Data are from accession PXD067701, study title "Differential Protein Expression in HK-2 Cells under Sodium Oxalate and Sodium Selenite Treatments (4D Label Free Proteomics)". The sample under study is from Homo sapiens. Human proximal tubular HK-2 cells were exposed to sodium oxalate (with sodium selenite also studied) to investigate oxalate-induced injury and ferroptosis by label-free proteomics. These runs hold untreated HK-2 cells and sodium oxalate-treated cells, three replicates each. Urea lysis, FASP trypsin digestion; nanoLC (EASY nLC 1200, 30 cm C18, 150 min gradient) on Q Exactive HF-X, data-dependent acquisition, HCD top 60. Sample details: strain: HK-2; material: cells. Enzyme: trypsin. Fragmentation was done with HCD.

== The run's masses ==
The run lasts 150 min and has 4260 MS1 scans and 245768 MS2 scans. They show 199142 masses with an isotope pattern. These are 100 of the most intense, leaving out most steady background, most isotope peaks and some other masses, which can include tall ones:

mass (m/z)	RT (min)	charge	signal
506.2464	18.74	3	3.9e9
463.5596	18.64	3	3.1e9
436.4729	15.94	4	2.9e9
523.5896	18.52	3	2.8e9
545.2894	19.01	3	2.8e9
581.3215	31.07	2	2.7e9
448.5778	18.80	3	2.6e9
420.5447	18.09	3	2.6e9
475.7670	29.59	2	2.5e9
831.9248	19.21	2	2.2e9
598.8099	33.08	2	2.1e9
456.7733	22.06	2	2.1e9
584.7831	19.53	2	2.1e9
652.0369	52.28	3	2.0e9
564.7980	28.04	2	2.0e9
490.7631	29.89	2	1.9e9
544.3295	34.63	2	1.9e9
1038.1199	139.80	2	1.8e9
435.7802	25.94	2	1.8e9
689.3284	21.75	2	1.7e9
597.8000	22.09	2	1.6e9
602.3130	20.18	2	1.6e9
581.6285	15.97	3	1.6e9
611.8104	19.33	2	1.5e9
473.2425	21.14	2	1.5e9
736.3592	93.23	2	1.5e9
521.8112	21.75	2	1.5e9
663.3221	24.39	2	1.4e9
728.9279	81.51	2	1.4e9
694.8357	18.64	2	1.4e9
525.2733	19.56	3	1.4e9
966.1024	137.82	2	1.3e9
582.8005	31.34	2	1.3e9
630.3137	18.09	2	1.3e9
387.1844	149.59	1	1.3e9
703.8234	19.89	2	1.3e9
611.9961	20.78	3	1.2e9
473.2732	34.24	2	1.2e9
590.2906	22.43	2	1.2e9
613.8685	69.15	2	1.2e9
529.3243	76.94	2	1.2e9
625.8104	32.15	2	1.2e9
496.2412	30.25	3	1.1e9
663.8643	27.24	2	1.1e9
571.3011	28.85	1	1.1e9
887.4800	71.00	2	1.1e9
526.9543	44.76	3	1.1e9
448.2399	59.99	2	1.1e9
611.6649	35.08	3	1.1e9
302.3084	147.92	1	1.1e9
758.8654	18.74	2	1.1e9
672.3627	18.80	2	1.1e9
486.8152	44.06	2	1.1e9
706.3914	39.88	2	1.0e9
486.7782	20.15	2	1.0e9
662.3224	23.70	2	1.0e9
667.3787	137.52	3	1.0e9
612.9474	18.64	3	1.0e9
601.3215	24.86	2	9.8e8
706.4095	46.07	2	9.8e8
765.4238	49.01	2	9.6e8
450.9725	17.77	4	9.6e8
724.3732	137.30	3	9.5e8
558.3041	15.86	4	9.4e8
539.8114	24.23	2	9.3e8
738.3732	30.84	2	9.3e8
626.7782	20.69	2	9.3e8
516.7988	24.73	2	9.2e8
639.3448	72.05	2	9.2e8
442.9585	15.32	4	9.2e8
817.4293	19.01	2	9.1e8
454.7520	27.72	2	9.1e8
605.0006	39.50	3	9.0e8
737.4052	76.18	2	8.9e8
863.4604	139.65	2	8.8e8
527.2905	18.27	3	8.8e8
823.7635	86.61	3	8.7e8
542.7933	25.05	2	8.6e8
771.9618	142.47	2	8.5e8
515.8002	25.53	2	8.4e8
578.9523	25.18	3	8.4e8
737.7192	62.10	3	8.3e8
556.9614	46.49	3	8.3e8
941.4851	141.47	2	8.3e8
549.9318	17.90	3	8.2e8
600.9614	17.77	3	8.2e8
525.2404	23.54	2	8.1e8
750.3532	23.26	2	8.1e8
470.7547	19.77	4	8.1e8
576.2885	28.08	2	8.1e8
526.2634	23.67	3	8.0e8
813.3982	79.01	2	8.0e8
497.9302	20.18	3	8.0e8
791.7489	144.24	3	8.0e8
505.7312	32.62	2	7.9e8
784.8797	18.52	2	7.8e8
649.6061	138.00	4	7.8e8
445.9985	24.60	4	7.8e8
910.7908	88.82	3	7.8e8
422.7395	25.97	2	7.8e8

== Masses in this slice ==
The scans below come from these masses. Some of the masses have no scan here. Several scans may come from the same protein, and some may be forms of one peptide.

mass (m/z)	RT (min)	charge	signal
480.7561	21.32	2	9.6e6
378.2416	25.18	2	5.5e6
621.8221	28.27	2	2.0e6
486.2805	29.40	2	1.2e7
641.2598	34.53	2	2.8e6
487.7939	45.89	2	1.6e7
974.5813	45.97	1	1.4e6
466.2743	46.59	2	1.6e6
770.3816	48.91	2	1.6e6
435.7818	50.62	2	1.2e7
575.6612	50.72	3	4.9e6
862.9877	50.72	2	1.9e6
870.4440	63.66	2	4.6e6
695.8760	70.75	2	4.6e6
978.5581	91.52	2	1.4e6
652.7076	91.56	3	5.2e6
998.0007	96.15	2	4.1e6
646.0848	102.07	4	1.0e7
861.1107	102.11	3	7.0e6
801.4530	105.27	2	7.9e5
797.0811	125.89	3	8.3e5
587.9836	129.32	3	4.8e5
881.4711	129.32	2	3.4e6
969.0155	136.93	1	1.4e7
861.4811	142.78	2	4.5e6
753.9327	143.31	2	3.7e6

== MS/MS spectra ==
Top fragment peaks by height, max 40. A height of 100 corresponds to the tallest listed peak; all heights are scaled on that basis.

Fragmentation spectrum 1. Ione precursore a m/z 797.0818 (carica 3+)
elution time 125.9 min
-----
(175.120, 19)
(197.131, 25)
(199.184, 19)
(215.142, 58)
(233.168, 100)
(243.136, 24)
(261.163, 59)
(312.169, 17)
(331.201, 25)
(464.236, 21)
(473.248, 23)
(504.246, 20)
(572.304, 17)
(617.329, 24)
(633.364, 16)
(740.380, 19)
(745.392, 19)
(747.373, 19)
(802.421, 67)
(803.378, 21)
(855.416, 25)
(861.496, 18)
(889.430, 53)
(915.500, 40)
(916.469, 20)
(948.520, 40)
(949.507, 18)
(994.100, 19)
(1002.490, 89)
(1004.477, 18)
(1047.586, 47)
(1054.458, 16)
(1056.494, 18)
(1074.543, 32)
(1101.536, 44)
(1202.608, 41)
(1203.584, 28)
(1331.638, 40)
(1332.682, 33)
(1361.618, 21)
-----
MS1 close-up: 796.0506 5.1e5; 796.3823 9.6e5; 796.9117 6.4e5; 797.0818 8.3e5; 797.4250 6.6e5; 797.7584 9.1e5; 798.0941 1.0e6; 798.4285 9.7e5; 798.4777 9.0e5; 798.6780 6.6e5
Proposed peptide: FLVNC[Carbamidomethyl]HDLTFNILGQIGDNAK
Match probability: 90%
Competing matches: none in contention
Protein: Dedicator of cytokinesis protein 11 (DOCK11, Q5JSL3)
Matched peaks:
233.168: a2
261.163: b2
504.246: y5
617.329: y6
745.392: y7
802.421: y8
915.500: y9

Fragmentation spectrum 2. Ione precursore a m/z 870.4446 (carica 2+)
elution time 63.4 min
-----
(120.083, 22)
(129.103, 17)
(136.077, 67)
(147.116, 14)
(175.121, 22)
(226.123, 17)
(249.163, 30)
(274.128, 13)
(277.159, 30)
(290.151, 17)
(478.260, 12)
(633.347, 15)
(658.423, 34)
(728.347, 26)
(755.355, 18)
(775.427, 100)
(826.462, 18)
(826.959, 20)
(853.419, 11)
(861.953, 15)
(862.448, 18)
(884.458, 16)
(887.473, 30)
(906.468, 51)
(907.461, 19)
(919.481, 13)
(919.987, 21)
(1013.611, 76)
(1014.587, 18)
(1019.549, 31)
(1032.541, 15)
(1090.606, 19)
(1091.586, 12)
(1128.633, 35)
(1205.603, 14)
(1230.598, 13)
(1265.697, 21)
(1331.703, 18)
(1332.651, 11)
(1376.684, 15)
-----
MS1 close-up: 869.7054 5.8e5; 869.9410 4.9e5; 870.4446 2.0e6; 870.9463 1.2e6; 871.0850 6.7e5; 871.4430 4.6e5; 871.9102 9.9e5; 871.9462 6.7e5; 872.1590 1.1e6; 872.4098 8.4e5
Proposed peptide: ISYGNDALMPSLTETK
Match probability: 90%
Competing matches: none in contention
Protein: Amyloid-beta precursor protein (APP, P05067)
Matched peaks:
129.103: y1-H2O
136.077: imm(Y)
147.116: y1
478.260: y4
775.427: y7
906.468: y8
1019.549: y9
1090.606: y10
1205.603: y11
1376.684: y13

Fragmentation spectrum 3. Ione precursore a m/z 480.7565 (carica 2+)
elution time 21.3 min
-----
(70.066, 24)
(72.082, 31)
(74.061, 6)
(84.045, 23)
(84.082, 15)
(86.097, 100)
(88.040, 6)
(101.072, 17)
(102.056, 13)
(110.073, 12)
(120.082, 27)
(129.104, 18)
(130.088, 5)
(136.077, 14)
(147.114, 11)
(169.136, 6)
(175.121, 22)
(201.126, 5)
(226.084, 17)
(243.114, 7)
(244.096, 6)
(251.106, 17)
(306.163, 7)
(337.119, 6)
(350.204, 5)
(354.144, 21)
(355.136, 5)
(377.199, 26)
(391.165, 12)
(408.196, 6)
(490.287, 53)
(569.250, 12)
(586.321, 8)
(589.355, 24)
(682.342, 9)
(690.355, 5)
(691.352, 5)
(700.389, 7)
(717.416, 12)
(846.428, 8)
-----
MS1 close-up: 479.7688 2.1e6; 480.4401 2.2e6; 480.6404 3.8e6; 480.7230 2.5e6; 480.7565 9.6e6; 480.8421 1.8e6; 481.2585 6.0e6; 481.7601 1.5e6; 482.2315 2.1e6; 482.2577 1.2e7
Proposed peptide: ENQVLAMR
Match probability: 99%
Competing matches: none in contention
Protein: B-cell receptor-associated protein 31 (BCAP31, P51572)
Matched peaks:
72.082: imm(V)
84.045: imm(E-H2O)
86.097: imm(L/I)
101.072: imm(Q)
102.056: a1
175.121: y1
226.084: b2-H2O
243.114: internal NQ
244.096: b2
306.163: y2
354.144: b3-H2O
377.199: y3
490.287: y4
589.355: y5
700.389: y6-NH3
717.416: y6

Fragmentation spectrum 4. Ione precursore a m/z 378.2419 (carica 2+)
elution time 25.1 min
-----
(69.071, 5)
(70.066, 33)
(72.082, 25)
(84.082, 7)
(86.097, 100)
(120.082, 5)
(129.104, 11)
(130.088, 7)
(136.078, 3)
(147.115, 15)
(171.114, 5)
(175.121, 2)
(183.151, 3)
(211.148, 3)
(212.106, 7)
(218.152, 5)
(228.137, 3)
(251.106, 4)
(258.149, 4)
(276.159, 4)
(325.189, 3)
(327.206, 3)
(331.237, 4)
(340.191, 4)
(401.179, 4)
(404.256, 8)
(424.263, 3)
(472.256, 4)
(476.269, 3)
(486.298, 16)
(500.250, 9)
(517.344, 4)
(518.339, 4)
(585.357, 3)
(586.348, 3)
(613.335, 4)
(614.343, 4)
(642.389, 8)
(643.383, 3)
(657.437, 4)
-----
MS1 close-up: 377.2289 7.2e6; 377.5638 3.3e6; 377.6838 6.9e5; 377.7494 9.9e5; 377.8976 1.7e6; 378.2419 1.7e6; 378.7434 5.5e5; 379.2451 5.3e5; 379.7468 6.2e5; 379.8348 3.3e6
Proposed peptide: IGVPLEK
Match probability: 98%
Competing matches: none in contention
Protein: Tyrosine--tRNA ligase, cytoplasmic (YARS1, P54577)
Matched peaks:
70.066: imm(P)
72.082: imm(V)
84.082: imm(K-NH3)
86.097: imm(L/I)
129.104: y1-H2O
130.088: y1-NH3
147.115: y1
171.114: b2
183.151: internal PL-CO
211.148: internal PL
258.149: y2-H2O
276.159: y2
340.191: internal PLE
486.298: y4
585.357: y5
642.389: y6

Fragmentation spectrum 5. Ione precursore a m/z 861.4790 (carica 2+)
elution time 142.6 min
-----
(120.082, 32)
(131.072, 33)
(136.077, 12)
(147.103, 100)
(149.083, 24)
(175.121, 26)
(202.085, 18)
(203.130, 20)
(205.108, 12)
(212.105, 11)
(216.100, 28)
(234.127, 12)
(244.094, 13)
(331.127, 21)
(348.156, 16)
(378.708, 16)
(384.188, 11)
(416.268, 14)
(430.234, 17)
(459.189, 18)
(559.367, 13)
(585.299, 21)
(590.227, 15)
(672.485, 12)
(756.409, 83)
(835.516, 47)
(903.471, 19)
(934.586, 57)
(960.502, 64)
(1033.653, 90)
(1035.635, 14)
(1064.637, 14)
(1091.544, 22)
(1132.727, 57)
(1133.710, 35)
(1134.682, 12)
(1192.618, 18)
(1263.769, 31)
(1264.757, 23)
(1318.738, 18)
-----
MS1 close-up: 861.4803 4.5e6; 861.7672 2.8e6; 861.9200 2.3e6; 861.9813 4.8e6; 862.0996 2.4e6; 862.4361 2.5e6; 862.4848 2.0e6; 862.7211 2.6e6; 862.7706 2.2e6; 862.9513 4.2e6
Proposed peptide: TNDQMVVVYLASLIR
Match probability: 99%
Competing matches: none in contention
Protein: 26S proteasome non-ATPase regulatory subunit 7 (PSMD7, P51665)
Matched peaks:
136.077: imm(Y)
175.121: y1
216.100: b2
331.127: b3
459.189: b4
559.367: y5
590.227: b5
835.516: y7
934.586: y8
1033.653: y9
1132.727: y10
1263.769: y11

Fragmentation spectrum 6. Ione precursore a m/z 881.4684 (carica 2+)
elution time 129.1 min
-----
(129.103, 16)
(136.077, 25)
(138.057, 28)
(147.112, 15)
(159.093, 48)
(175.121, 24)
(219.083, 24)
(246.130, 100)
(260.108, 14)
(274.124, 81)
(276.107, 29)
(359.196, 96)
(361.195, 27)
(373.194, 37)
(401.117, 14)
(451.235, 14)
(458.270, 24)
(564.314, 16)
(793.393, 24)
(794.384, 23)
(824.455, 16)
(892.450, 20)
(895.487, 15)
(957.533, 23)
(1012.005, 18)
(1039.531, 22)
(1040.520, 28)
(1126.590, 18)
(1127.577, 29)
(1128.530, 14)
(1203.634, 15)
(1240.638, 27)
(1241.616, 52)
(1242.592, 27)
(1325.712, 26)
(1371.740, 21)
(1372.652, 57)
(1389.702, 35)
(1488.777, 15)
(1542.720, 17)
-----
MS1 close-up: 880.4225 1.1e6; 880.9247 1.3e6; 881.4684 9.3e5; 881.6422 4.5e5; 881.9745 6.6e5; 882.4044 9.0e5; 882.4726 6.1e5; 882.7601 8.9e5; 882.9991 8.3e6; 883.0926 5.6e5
Proposed peptide: C[Carbamidomethyl]LVGEFVSDALLVPDK
Match probability: 90%
Competing matches: none in contention
Protein: Amyloid-beta precursor protein (APP, P05067)
Matched peaks:
129.103: y1-H2O
147.112: y1
246.130: a2
274.124: b2
359.196: y3
373.194: b3
458.270: y4
957.533: y9
1371.740: y13-H2O
1389.702: y13
1488.777: y14

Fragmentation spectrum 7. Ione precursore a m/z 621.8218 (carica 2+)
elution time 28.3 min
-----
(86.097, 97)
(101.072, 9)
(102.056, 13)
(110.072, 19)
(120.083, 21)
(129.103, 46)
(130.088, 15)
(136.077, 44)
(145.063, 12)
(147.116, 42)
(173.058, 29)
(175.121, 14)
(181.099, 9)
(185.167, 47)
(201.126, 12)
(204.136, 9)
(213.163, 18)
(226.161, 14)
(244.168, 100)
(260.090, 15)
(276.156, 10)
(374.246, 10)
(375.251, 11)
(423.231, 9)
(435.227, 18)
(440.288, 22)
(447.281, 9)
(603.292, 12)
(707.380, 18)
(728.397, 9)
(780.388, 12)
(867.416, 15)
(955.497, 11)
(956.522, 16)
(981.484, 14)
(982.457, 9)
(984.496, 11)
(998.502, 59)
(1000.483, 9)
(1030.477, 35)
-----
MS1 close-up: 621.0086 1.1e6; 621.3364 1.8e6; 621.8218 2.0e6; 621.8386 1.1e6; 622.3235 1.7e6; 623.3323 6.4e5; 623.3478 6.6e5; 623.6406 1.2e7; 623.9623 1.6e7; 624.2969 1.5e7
Proposed peptide: IVYC[Carbamidomethyl]GQVFEK
Match probability: 99%
Competing matches: none in contention
Protein: Large ribosomal subunit protein eL20 (RPL18A, Q02543)
Matched peaks:
86.097: imm(L/I)
101.072: imm(Q)
102.056: imm(E)
120.083: imm(F)
129.103: y1-H2O
130.088: y1-NH3
136.077: imm(Y)
147.116: y1
185.167: a2
213.163: b2
276.156: y2
423.231: y3
707.380: y6
867.416: y7
1030.477: y8

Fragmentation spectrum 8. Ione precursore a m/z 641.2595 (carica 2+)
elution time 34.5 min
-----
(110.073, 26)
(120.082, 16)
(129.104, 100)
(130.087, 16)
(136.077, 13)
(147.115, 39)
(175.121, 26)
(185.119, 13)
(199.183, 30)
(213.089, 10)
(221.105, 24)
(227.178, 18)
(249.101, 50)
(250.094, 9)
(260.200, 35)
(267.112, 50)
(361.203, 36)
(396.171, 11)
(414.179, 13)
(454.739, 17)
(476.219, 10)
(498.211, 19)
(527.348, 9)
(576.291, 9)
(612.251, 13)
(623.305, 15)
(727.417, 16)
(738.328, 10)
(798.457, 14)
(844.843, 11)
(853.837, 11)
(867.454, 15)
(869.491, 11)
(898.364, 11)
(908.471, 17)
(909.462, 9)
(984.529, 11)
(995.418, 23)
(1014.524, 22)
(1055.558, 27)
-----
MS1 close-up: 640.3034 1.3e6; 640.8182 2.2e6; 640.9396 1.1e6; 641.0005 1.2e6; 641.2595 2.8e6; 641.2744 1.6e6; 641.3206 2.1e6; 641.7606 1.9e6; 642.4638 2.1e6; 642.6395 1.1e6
Proposed peptide: DGNPC[Carbamidomethyl]DFDWR
Match probability: 99%
Competing matches: none in contention
Protein: Thioredoxin-related transmembrane protein 2 (TMX2, Q9Y320)
Matched peaks:
120.082: imm(F)
175.121: y1
361.203: y2
498.211: y7(2+)
623.305: y4
738.328: y5
898.364: y6
995.418: y7

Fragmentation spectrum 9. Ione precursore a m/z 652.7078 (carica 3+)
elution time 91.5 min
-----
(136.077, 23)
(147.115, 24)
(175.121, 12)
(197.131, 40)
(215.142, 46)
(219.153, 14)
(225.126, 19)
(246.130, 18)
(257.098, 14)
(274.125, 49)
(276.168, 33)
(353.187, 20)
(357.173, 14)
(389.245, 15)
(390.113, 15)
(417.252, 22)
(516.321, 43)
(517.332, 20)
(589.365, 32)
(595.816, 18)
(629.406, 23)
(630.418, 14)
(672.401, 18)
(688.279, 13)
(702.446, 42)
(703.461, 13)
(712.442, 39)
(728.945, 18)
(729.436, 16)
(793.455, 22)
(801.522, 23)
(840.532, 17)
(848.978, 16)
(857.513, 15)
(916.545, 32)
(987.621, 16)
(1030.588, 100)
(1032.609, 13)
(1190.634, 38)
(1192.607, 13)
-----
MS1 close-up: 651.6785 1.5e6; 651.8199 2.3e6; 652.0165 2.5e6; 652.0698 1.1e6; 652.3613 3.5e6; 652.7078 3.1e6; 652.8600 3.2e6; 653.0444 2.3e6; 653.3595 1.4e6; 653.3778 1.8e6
Proposed peptide: ELQELNELFKPVVAAQK
Match probability: 90%
Competing matches: none in contention
Protein: Zinc finger CCCH domain-containing protein 15 (ZC3H15, Q8WU90)
Matched peaks:
147.115: y1
215.142: a2
225.126: b2-H2O
353.187: b3-H2O
417.252: y4
516.321: y5
672.401: y12(2+)
712.442: y7
728.945: y13(2+)
793.455: y14(2+)
840.532: y8
848.978: y15-NH3(2+)
987.621: y9

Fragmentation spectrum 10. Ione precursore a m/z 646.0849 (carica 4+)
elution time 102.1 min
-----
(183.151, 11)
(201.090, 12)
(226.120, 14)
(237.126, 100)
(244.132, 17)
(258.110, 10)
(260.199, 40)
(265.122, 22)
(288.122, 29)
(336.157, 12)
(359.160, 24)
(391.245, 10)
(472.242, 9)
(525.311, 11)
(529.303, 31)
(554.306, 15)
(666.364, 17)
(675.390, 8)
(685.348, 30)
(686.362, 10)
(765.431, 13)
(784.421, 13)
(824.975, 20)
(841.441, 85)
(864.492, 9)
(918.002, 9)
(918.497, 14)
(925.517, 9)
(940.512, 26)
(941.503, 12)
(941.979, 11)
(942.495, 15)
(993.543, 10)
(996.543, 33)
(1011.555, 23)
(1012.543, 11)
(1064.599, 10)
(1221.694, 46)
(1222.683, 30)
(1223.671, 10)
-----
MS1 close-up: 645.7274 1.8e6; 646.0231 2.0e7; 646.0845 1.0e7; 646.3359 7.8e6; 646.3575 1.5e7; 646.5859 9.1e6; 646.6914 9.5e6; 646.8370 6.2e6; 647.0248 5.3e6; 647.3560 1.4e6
Proposed peptide: TYTAYVDLEKDFAAEVVHPGDLK
Match probability: 90%
Competing matches: none in contention
Protein: Tyrosine--tRNA ligase, cytoplasmic (YARS1, P54577)
Matched peaks:
237.126: a2
260.199: y2
265.122: b2
336.157: internal YTA
529.303: y5
666.364: y6
765.431: y7
864.492: y8
941.979: y17(2+)
993.543: y9

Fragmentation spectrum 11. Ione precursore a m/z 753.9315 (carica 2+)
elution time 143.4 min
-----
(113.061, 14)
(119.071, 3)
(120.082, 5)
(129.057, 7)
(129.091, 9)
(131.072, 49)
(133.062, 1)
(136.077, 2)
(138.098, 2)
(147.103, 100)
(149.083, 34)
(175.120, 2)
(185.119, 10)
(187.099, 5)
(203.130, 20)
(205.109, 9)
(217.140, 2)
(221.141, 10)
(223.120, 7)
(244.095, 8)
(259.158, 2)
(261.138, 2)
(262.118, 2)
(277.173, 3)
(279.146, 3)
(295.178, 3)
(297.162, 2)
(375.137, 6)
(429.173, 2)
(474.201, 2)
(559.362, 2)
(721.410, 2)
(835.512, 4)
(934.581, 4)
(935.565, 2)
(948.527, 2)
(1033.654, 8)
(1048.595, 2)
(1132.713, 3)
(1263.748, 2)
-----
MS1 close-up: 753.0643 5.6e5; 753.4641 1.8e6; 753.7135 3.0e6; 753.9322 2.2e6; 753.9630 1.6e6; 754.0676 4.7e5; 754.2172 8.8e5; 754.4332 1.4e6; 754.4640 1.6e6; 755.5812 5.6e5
Against scan 5, the neutral mass is about 215.10 Da lighter. The peaks in common include scan 5's y1, y5, y7, y8, y9, y10 and y11. Shifted by that mass: that scan's b4 to 244.095 (b2 here), b5 to 375.137 (b3 here).
Proposed peptide: DQMVVVYLASLIR
Match probability: 90%
Competing matches: none in contention
Protein: 26S proteasome non-ATPase regulatory subunit 7 (PSMD7, P51665)
Matched peaks:
136.077: imm(Y)
175.120: y1
244.095: b2
375.137: b3
474.201: b4
559.362: y5
835.512: y7
934.581: y8
1033.654: y9
1132.713: y10
1263.748: y11

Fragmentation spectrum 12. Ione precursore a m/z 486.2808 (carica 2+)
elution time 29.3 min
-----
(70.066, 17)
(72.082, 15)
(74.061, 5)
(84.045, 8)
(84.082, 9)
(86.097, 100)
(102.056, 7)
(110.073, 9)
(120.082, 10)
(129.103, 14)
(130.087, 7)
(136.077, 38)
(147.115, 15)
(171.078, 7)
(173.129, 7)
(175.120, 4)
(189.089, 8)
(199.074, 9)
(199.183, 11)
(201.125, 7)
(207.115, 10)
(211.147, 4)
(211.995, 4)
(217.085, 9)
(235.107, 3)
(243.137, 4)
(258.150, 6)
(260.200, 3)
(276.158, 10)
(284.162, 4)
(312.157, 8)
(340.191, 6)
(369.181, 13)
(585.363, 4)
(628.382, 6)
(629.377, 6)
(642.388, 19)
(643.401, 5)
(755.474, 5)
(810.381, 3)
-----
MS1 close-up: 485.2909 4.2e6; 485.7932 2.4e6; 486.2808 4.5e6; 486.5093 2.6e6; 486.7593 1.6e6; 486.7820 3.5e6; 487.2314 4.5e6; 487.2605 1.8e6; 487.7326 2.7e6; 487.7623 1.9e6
Compared with scan 4, the neutral mass is about 216.08 Da heavier. Shared peaks include that scan's y1, y2, y5 and y6.
Proposed peptide: ESIGVPLEK
Match probability: 99%
Competing matches: none in contention
Protein: Tyrosine--tRNA ligase, cytoplasmic (YARS1, P54577)
Matched peaks:
70.066: imm(P)
72.082: imm(V)
84.045: imm(E-H2O)
84.082: imm(K-NH3)
86.097: imm(L/I)
102.056: a1
129.103: y1-H2O
130.087: y1-NH3
147.115: y1
173.129: internal SI-CO
189.089: a2
199.074: b2-H2O
201.125: internal SI
211.147: internal PL
217.085: b2
243.137: internal LE
258.150: y2-H2O
276.158: y2
312.157: b3-H2O
340.191: internal PLE
369.181: b4-H2O
585.363: y5
642.388: y6
755.474: y7

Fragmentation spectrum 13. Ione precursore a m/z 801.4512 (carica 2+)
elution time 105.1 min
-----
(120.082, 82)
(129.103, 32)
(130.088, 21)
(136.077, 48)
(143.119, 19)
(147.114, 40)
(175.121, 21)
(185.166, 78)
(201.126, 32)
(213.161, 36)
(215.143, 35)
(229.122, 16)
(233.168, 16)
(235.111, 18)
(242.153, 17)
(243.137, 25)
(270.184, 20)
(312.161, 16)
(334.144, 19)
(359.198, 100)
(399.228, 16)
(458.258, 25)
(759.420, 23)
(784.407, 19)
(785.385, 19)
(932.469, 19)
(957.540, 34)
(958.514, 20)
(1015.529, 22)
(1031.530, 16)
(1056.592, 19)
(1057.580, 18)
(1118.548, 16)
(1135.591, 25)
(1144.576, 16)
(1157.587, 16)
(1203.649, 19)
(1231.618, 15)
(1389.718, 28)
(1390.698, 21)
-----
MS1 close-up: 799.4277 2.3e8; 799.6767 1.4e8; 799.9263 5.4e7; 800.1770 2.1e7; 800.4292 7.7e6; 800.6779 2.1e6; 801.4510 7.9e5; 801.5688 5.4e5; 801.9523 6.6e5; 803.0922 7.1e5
Relative to scan 6, this peptide measures about 160.03 Da lighter. The peaks in common include that scan's y1, y3, y4, y9 and y13. Shifted by that mass: scan 6's b3 to 213.161 (b2 here).
Proposed peptide: LVGEFVSDALLVPDK
Match probability: 99%
Competing matches: none in contention
Protein: Amyloid-beta precursor protein (APP, P05067)
Matched peaks:
120.082: imm(F)
129.103: y1-H2O
130.088: y1-NH3
147.114: y1
185.166: a2
213.161: b2
270.184: b3
334.144: internal GEF
359.198: y3
399.228: b4
458.258: y4
957.540: y9
1031.530: b10
1056.592: y10
1203.649: y11
1389.718: y13

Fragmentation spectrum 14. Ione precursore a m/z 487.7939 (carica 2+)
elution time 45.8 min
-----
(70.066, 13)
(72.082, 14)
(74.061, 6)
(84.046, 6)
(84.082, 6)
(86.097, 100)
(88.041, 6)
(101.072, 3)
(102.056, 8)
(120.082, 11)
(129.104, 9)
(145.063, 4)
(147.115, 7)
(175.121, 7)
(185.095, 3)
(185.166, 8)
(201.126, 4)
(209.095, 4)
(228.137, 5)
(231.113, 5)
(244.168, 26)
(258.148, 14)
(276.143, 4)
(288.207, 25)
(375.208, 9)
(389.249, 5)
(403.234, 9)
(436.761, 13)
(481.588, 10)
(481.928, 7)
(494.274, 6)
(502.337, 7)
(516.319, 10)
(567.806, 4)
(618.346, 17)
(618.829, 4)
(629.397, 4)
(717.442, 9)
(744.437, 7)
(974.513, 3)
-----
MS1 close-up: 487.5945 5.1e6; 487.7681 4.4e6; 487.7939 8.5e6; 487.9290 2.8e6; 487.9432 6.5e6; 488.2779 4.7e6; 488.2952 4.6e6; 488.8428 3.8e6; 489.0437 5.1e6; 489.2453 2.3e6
Proposed peptide: SGLVQFVPK
Match probability: 95%
Competing matches: none in contention
Protein: Tyrosine--tRNA ligase, cytoplasmic (YARS1, P54577)
Matched peaks:
70.066: imm(P)
72.082: imm(V)
84.046: imm(Q-NH3)
84.082: imm(K-NH3)
86.097: imm(L/I)
101.072: imm(Q)
120.082: imm(F)
129.104: y1-H2O
145.063: b2
147.115: y1
228.137: internal VQ
244.168: y2
258.148: b3
375.208: internal VQF
717.442: y6

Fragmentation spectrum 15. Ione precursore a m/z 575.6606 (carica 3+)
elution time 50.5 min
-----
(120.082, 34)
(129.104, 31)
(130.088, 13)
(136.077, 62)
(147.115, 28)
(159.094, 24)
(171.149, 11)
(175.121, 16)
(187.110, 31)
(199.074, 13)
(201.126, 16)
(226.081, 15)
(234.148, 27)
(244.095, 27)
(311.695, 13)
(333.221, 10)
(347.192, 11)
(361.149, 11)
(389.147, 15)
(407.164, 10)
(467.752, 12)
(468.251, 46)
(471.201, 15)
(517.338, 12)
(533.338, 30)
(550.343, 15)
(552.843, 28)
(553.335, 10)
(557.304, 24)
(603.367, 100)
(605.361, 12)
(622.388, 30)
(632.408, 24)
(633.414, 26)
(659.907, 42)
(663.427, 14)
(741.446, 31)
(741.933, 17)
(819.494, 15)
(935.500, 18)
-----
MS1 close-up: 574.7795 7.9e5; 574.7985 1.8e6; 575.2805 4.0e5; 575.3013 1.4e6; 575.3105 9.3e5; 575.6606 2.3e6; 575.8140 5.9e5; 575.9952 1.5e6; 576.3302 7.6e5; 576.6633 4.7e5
Proposed peptide: ENYITALQAVPPRPR
Match probability: 90%
Competing matches: none in contention
Protein: Amyloid-beta precursor protein (APP, P05067)
Matched peaks:
136.077: imm(Y)
175.121: y1
226.081: b2-H2O
244.095: b2
311.695: y5(2+)
389.147: b3-H2O
407.164: b3
552.843: y10(2+)
603.367: y11(2+)
605.361: y5-NH3
622.388: y5
659.907: y12(2+)
741.446: y13(2+)

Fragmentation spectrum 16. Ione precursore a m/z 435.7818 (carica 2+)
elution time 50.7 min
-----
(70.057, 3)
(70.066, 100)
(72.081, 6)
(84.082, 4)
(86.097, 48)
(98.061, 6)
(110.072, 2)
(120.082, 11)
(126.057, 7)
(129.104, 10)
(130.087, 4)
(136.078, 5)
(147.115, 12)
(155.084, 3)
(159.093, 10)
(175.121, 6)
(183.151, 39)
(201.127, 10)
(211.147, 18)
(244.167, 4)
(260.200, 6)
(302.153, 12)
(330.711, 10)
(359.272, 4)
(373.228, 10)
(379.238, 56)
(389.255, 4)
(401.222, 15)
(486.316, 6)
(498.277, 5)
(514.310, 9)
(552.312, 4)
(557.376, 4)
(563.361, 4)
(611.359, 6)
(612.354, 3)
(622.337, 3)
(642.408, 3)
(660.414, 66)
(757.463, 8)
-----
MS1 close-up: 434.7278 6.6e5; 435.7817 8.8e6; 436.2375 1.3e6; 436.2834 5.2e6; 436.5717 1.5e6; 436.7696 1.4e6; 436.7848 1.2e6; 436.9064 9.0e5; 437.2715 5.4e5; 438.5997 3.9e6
Proposed peptide: LPPGFVLK
Match probability: 99%
Competing matches: none in contention
Protein: Zinc finger CCCH domain-containing protein 15 (ZC3H15, Q8WU90)
Matched peaks:
70.066: imm(P)
72.081: imm(V)
84.082: imm(K-NH3)
86.097: imm(L/I)
120.082: imm(F)
129.104: y1-H2O
130.087: y1-NH3
147.115: y1
155.084: internal PG
183.151: a2
211.147: b2
260.200: y2
302.153: internal PGF
330.711: y6(2+)
359.272: y3
379.238: y7(2+)
401.222: internal PGFV
498.277: internal PPGFV
514.310: internal PGFVL
563.361: y5
611.359: b6
660.414: y6
757.463: y7

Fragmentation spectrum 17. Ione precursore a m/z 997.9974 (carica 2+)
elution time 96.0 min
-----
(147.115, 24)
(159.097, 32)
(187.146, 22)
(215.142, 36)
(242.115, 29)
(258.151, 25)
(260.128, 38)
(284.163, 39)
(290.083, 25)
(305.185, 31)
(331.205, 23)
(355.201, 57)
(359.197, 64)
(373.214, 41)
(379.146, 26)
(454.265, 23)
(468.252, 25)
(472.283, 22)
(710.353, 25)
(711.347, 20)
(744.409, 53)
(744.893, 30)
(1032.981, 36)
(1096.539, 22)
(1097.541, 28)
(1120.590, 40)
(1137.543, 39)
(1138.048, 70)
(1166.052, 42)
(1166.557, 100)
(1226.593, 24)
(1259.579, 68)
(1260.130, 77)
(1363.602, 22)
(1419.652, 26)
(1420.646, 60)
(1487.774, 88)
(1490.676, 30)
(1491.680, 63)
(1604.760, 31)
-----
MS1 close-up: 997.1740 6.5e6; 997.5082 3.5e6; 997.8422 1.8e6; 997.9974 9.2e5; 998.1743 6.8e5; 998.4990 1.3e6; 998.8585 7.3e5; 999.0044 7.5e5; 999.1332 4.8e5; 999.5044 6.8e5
Proposed peptide: AFC[Carbamidomethyl]EPGNVENNGVLSFIK
Match probability: 60%
Competing matches: none of these - 40%
Protein: Tyrosine--tRNA ligase, cytoplasmic (YARS1, P54577), if the peptide is right
Matched peaks:
147.115: y1
379.146: b3
744.409: y14(2+)
1120.590: y10
1487.774: y14
Apparently also in the isolation window: ITSAVWGPLGEC[Carbamidomethyl]IIAGHESGELNQYSAK (3+), giving b2 215.142, y3 305.185, b4 373.214, b5 472.283, y6 710.353, y10 1096.539, y13 1419.652

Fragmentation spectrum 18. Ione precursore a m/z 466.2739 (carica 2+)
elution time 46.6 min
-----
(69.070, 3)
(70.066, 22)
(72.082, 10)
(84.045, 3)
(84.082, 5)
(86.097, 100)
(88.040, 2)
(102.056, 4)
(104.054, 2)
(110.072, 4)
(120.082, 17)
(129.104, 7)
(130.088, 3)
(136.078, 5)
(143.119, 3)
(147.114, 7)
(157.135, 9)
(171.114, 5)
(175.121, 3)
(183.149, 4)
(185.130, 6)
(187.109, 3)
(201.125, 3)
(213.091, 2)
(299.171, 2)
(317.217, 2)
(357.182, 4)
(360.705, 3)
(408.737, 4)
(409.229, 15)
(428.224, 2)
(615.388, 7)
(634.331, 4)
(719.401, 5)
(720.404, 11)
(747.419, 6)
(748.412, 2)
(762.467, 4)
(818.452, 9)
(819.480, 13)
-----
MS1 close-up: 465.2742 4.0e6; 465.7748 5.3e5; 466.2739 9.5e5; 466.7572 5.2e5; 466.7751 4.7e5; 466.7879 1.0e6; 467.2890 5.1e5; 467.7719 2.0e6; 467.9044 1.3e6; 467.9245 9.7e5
Proposed peptide: IAINELMK
Match probability: 75%
Competing matches: none of these - 25%
Protein: 26S proteasome non-ATPase regulatory subunit 7 (PSMD7, P51665), if the peptide is right
Matched peaks:
84.045: imm(E-H2O)
84.082: imm(K-NH3)
86.097: imm(L/I)
102.056: imm(E)
104.054: imm(M)
129.104: y1-H2O
130.088: y1-NH3
147.114: y1
157.135: a2
185.130: b2
357.182: internal INE
634.331: y5
747.419: y6
818.452: y7

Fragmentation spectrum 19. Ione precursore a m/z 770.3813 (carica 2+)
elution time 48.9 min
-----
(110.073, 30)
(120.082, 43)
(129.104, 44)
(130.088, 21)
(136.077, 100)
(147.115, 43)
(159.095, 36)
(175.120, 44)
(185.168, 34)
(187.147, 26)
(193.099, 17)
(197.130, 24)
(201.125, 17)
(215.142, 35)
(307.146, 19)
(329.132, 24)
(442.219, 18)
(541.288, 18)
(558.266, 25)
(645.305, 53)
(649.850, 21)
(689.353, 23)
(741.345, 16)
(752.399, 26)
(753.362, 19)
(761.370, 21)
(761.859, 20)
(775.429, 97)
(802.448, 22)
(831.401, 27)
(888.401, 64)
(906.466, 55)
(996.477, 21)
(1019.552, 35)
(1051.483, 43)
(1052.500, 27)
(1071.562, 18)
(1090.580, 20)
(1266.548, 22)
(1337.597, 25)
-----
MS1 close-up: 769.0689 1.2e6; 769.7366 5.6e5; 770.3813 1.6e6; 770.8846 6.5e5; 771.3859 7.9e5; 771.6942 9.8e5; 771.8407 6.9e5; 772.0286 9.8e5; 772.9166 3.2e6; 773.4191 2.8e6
Compared with scan 2, the neutral mass is about 200.13 Da lighter. Recurring here: scan 2's y1, y7, y8 and y9.
Proposed peptide: YGNDALMPSLTETK
Match probability: 90%
Competing matches: none in contention
Protein: Amyloid-beta precursor protein (APP, P05067)
Matched peaks:
129.104: y1-H2O
130.088: y1-NH3
136.077: imm(Y)
147.115: y1
193.099: a2
307.146: a3
761.370: prec-H2O(2+)
761.859: prec-NH3(2+)
775.429: y7
906.466: y8
1019.552: y9
1090.580: y10

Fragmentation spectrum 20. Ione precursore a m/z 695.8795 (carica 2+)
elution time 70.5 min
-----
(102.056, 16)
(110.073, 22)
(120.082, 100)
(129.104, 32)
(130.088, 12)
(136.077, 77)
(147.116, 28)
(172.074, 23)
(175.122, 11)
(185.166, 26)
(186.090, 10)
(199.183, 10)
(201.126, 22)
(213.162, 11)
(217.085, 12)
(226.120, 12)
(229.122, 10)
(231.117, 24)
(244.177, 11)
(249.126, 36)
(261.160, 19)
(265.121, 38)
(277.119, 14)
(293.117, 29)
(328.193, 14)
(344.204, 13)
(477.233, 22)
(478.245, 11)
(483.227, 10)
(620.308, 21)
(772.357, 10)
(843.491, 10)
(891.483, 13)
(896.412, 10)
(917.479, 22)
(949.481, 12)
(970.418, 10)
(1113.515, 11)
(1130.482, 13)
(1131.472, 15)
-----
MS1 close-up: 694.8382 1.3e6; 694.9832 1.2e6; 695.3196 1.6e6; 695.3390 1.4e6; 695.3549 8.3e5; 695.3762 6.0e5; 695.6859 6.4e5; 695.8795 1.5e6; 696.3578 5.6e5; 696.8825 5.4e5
Proposed peptide: not identified

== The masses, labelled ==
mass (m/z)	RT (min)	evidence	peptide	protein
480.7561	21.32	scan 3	ENQVLAMR	BCAP31
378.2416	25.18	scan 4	IGVPLEK	YARS1
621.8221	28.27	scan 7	IVYC[Carbamidomethyl]GQVFEK	RPL18A
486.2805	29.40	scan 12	ESIGVPLEK	YARS1
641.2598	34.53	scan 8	DGNPC[Carbamidomethyl]DFDWR	TMX2
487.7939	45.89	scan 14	SGLVQFVPK	YARS1
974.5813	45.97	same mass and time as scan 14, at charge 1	SGLVQFVPK	YARS1
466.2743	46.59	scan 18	IAINELMK (uncertain)	PSMD7, if the peptide is right
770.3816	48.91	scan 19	YGNDALMPSLTETK	APP
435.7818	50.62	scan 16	LPPGFVLK	ZC3H15
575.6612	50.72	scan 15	ENYITALQAVPPRPR	APP
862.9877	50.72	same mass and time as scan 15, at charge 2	ENYITALQAVPPRPR	APP
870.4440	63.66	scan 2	ISYGNDALMPSLTETK	APP
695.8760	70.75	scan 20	unassigned	-
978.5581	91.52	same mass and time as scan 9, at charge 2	ELQELNELFKPVVAAQK	ZC3H15
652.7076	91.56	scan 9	ELQELNELFKPVVAAQK	ZC3H15
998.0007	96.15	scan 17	AFC[Carbamidomethyl]EPGNVENNGVLSFIK (uncertain)	YARS1, if the peptide is right
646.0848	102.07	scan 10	TYTAYVDLEKDFAAEVVHPGDLK	YARS1
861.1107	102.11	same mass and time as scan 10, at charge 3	TYTAYVDLEKDFAAEVVHPGDLK	YARS1
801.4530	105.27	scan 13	LVGEFVSDALLVPDK	APP
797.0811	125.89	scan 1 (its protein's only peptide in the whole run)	FLVNC[Carbamidomethyl]HDLTFNILGQIGDNAK	DOCK11 (rests on one peptide)
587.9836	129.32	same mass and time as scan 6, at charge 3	C[Carbamidomethyl]LVGEFVSDALLVPDK	APP
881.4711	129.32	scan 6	C[Carbamidomethyl]LVGEFVSDALLVPDK	APP
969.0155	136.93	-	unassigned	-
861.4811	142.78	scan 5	TNDQMVVVYLASLIR	PSMD7
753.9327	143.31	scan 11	DQMVVVYLASLIR	PSMD7

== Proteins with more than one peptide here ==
- Scans 2, 6, 13, 15 and 19: 5 peptides of Amyloid-beta precursor protein (APP, P05067). These scans cover residues 117-132, 474-488 and 586-601 of its 770 residues.
- Scans 4, 10, 12 and 14: 4 peptides of Tyrosine--tRNA ligase, cytoplasmic (YARS1, P54577). These scans cover residues 106-114, 288-310 and 404-412 of its 528 residues. Scan 17 may belong here too.
- Scans 5 and 11: 2 peptides of 26S proteasome non-ATPase regulatory subunit 7 (PSMD7, P51665). These scans cover residues 253-267 of its 324 residues. Scan 18 may belong here too.
- Scans 9 and 16: 2 peptides of Zinc finger CCCH domain-containing protein 15 (ZC3H15, Q8WU90). These scans cover residues 77-93 and 211-218 of its 426 residues.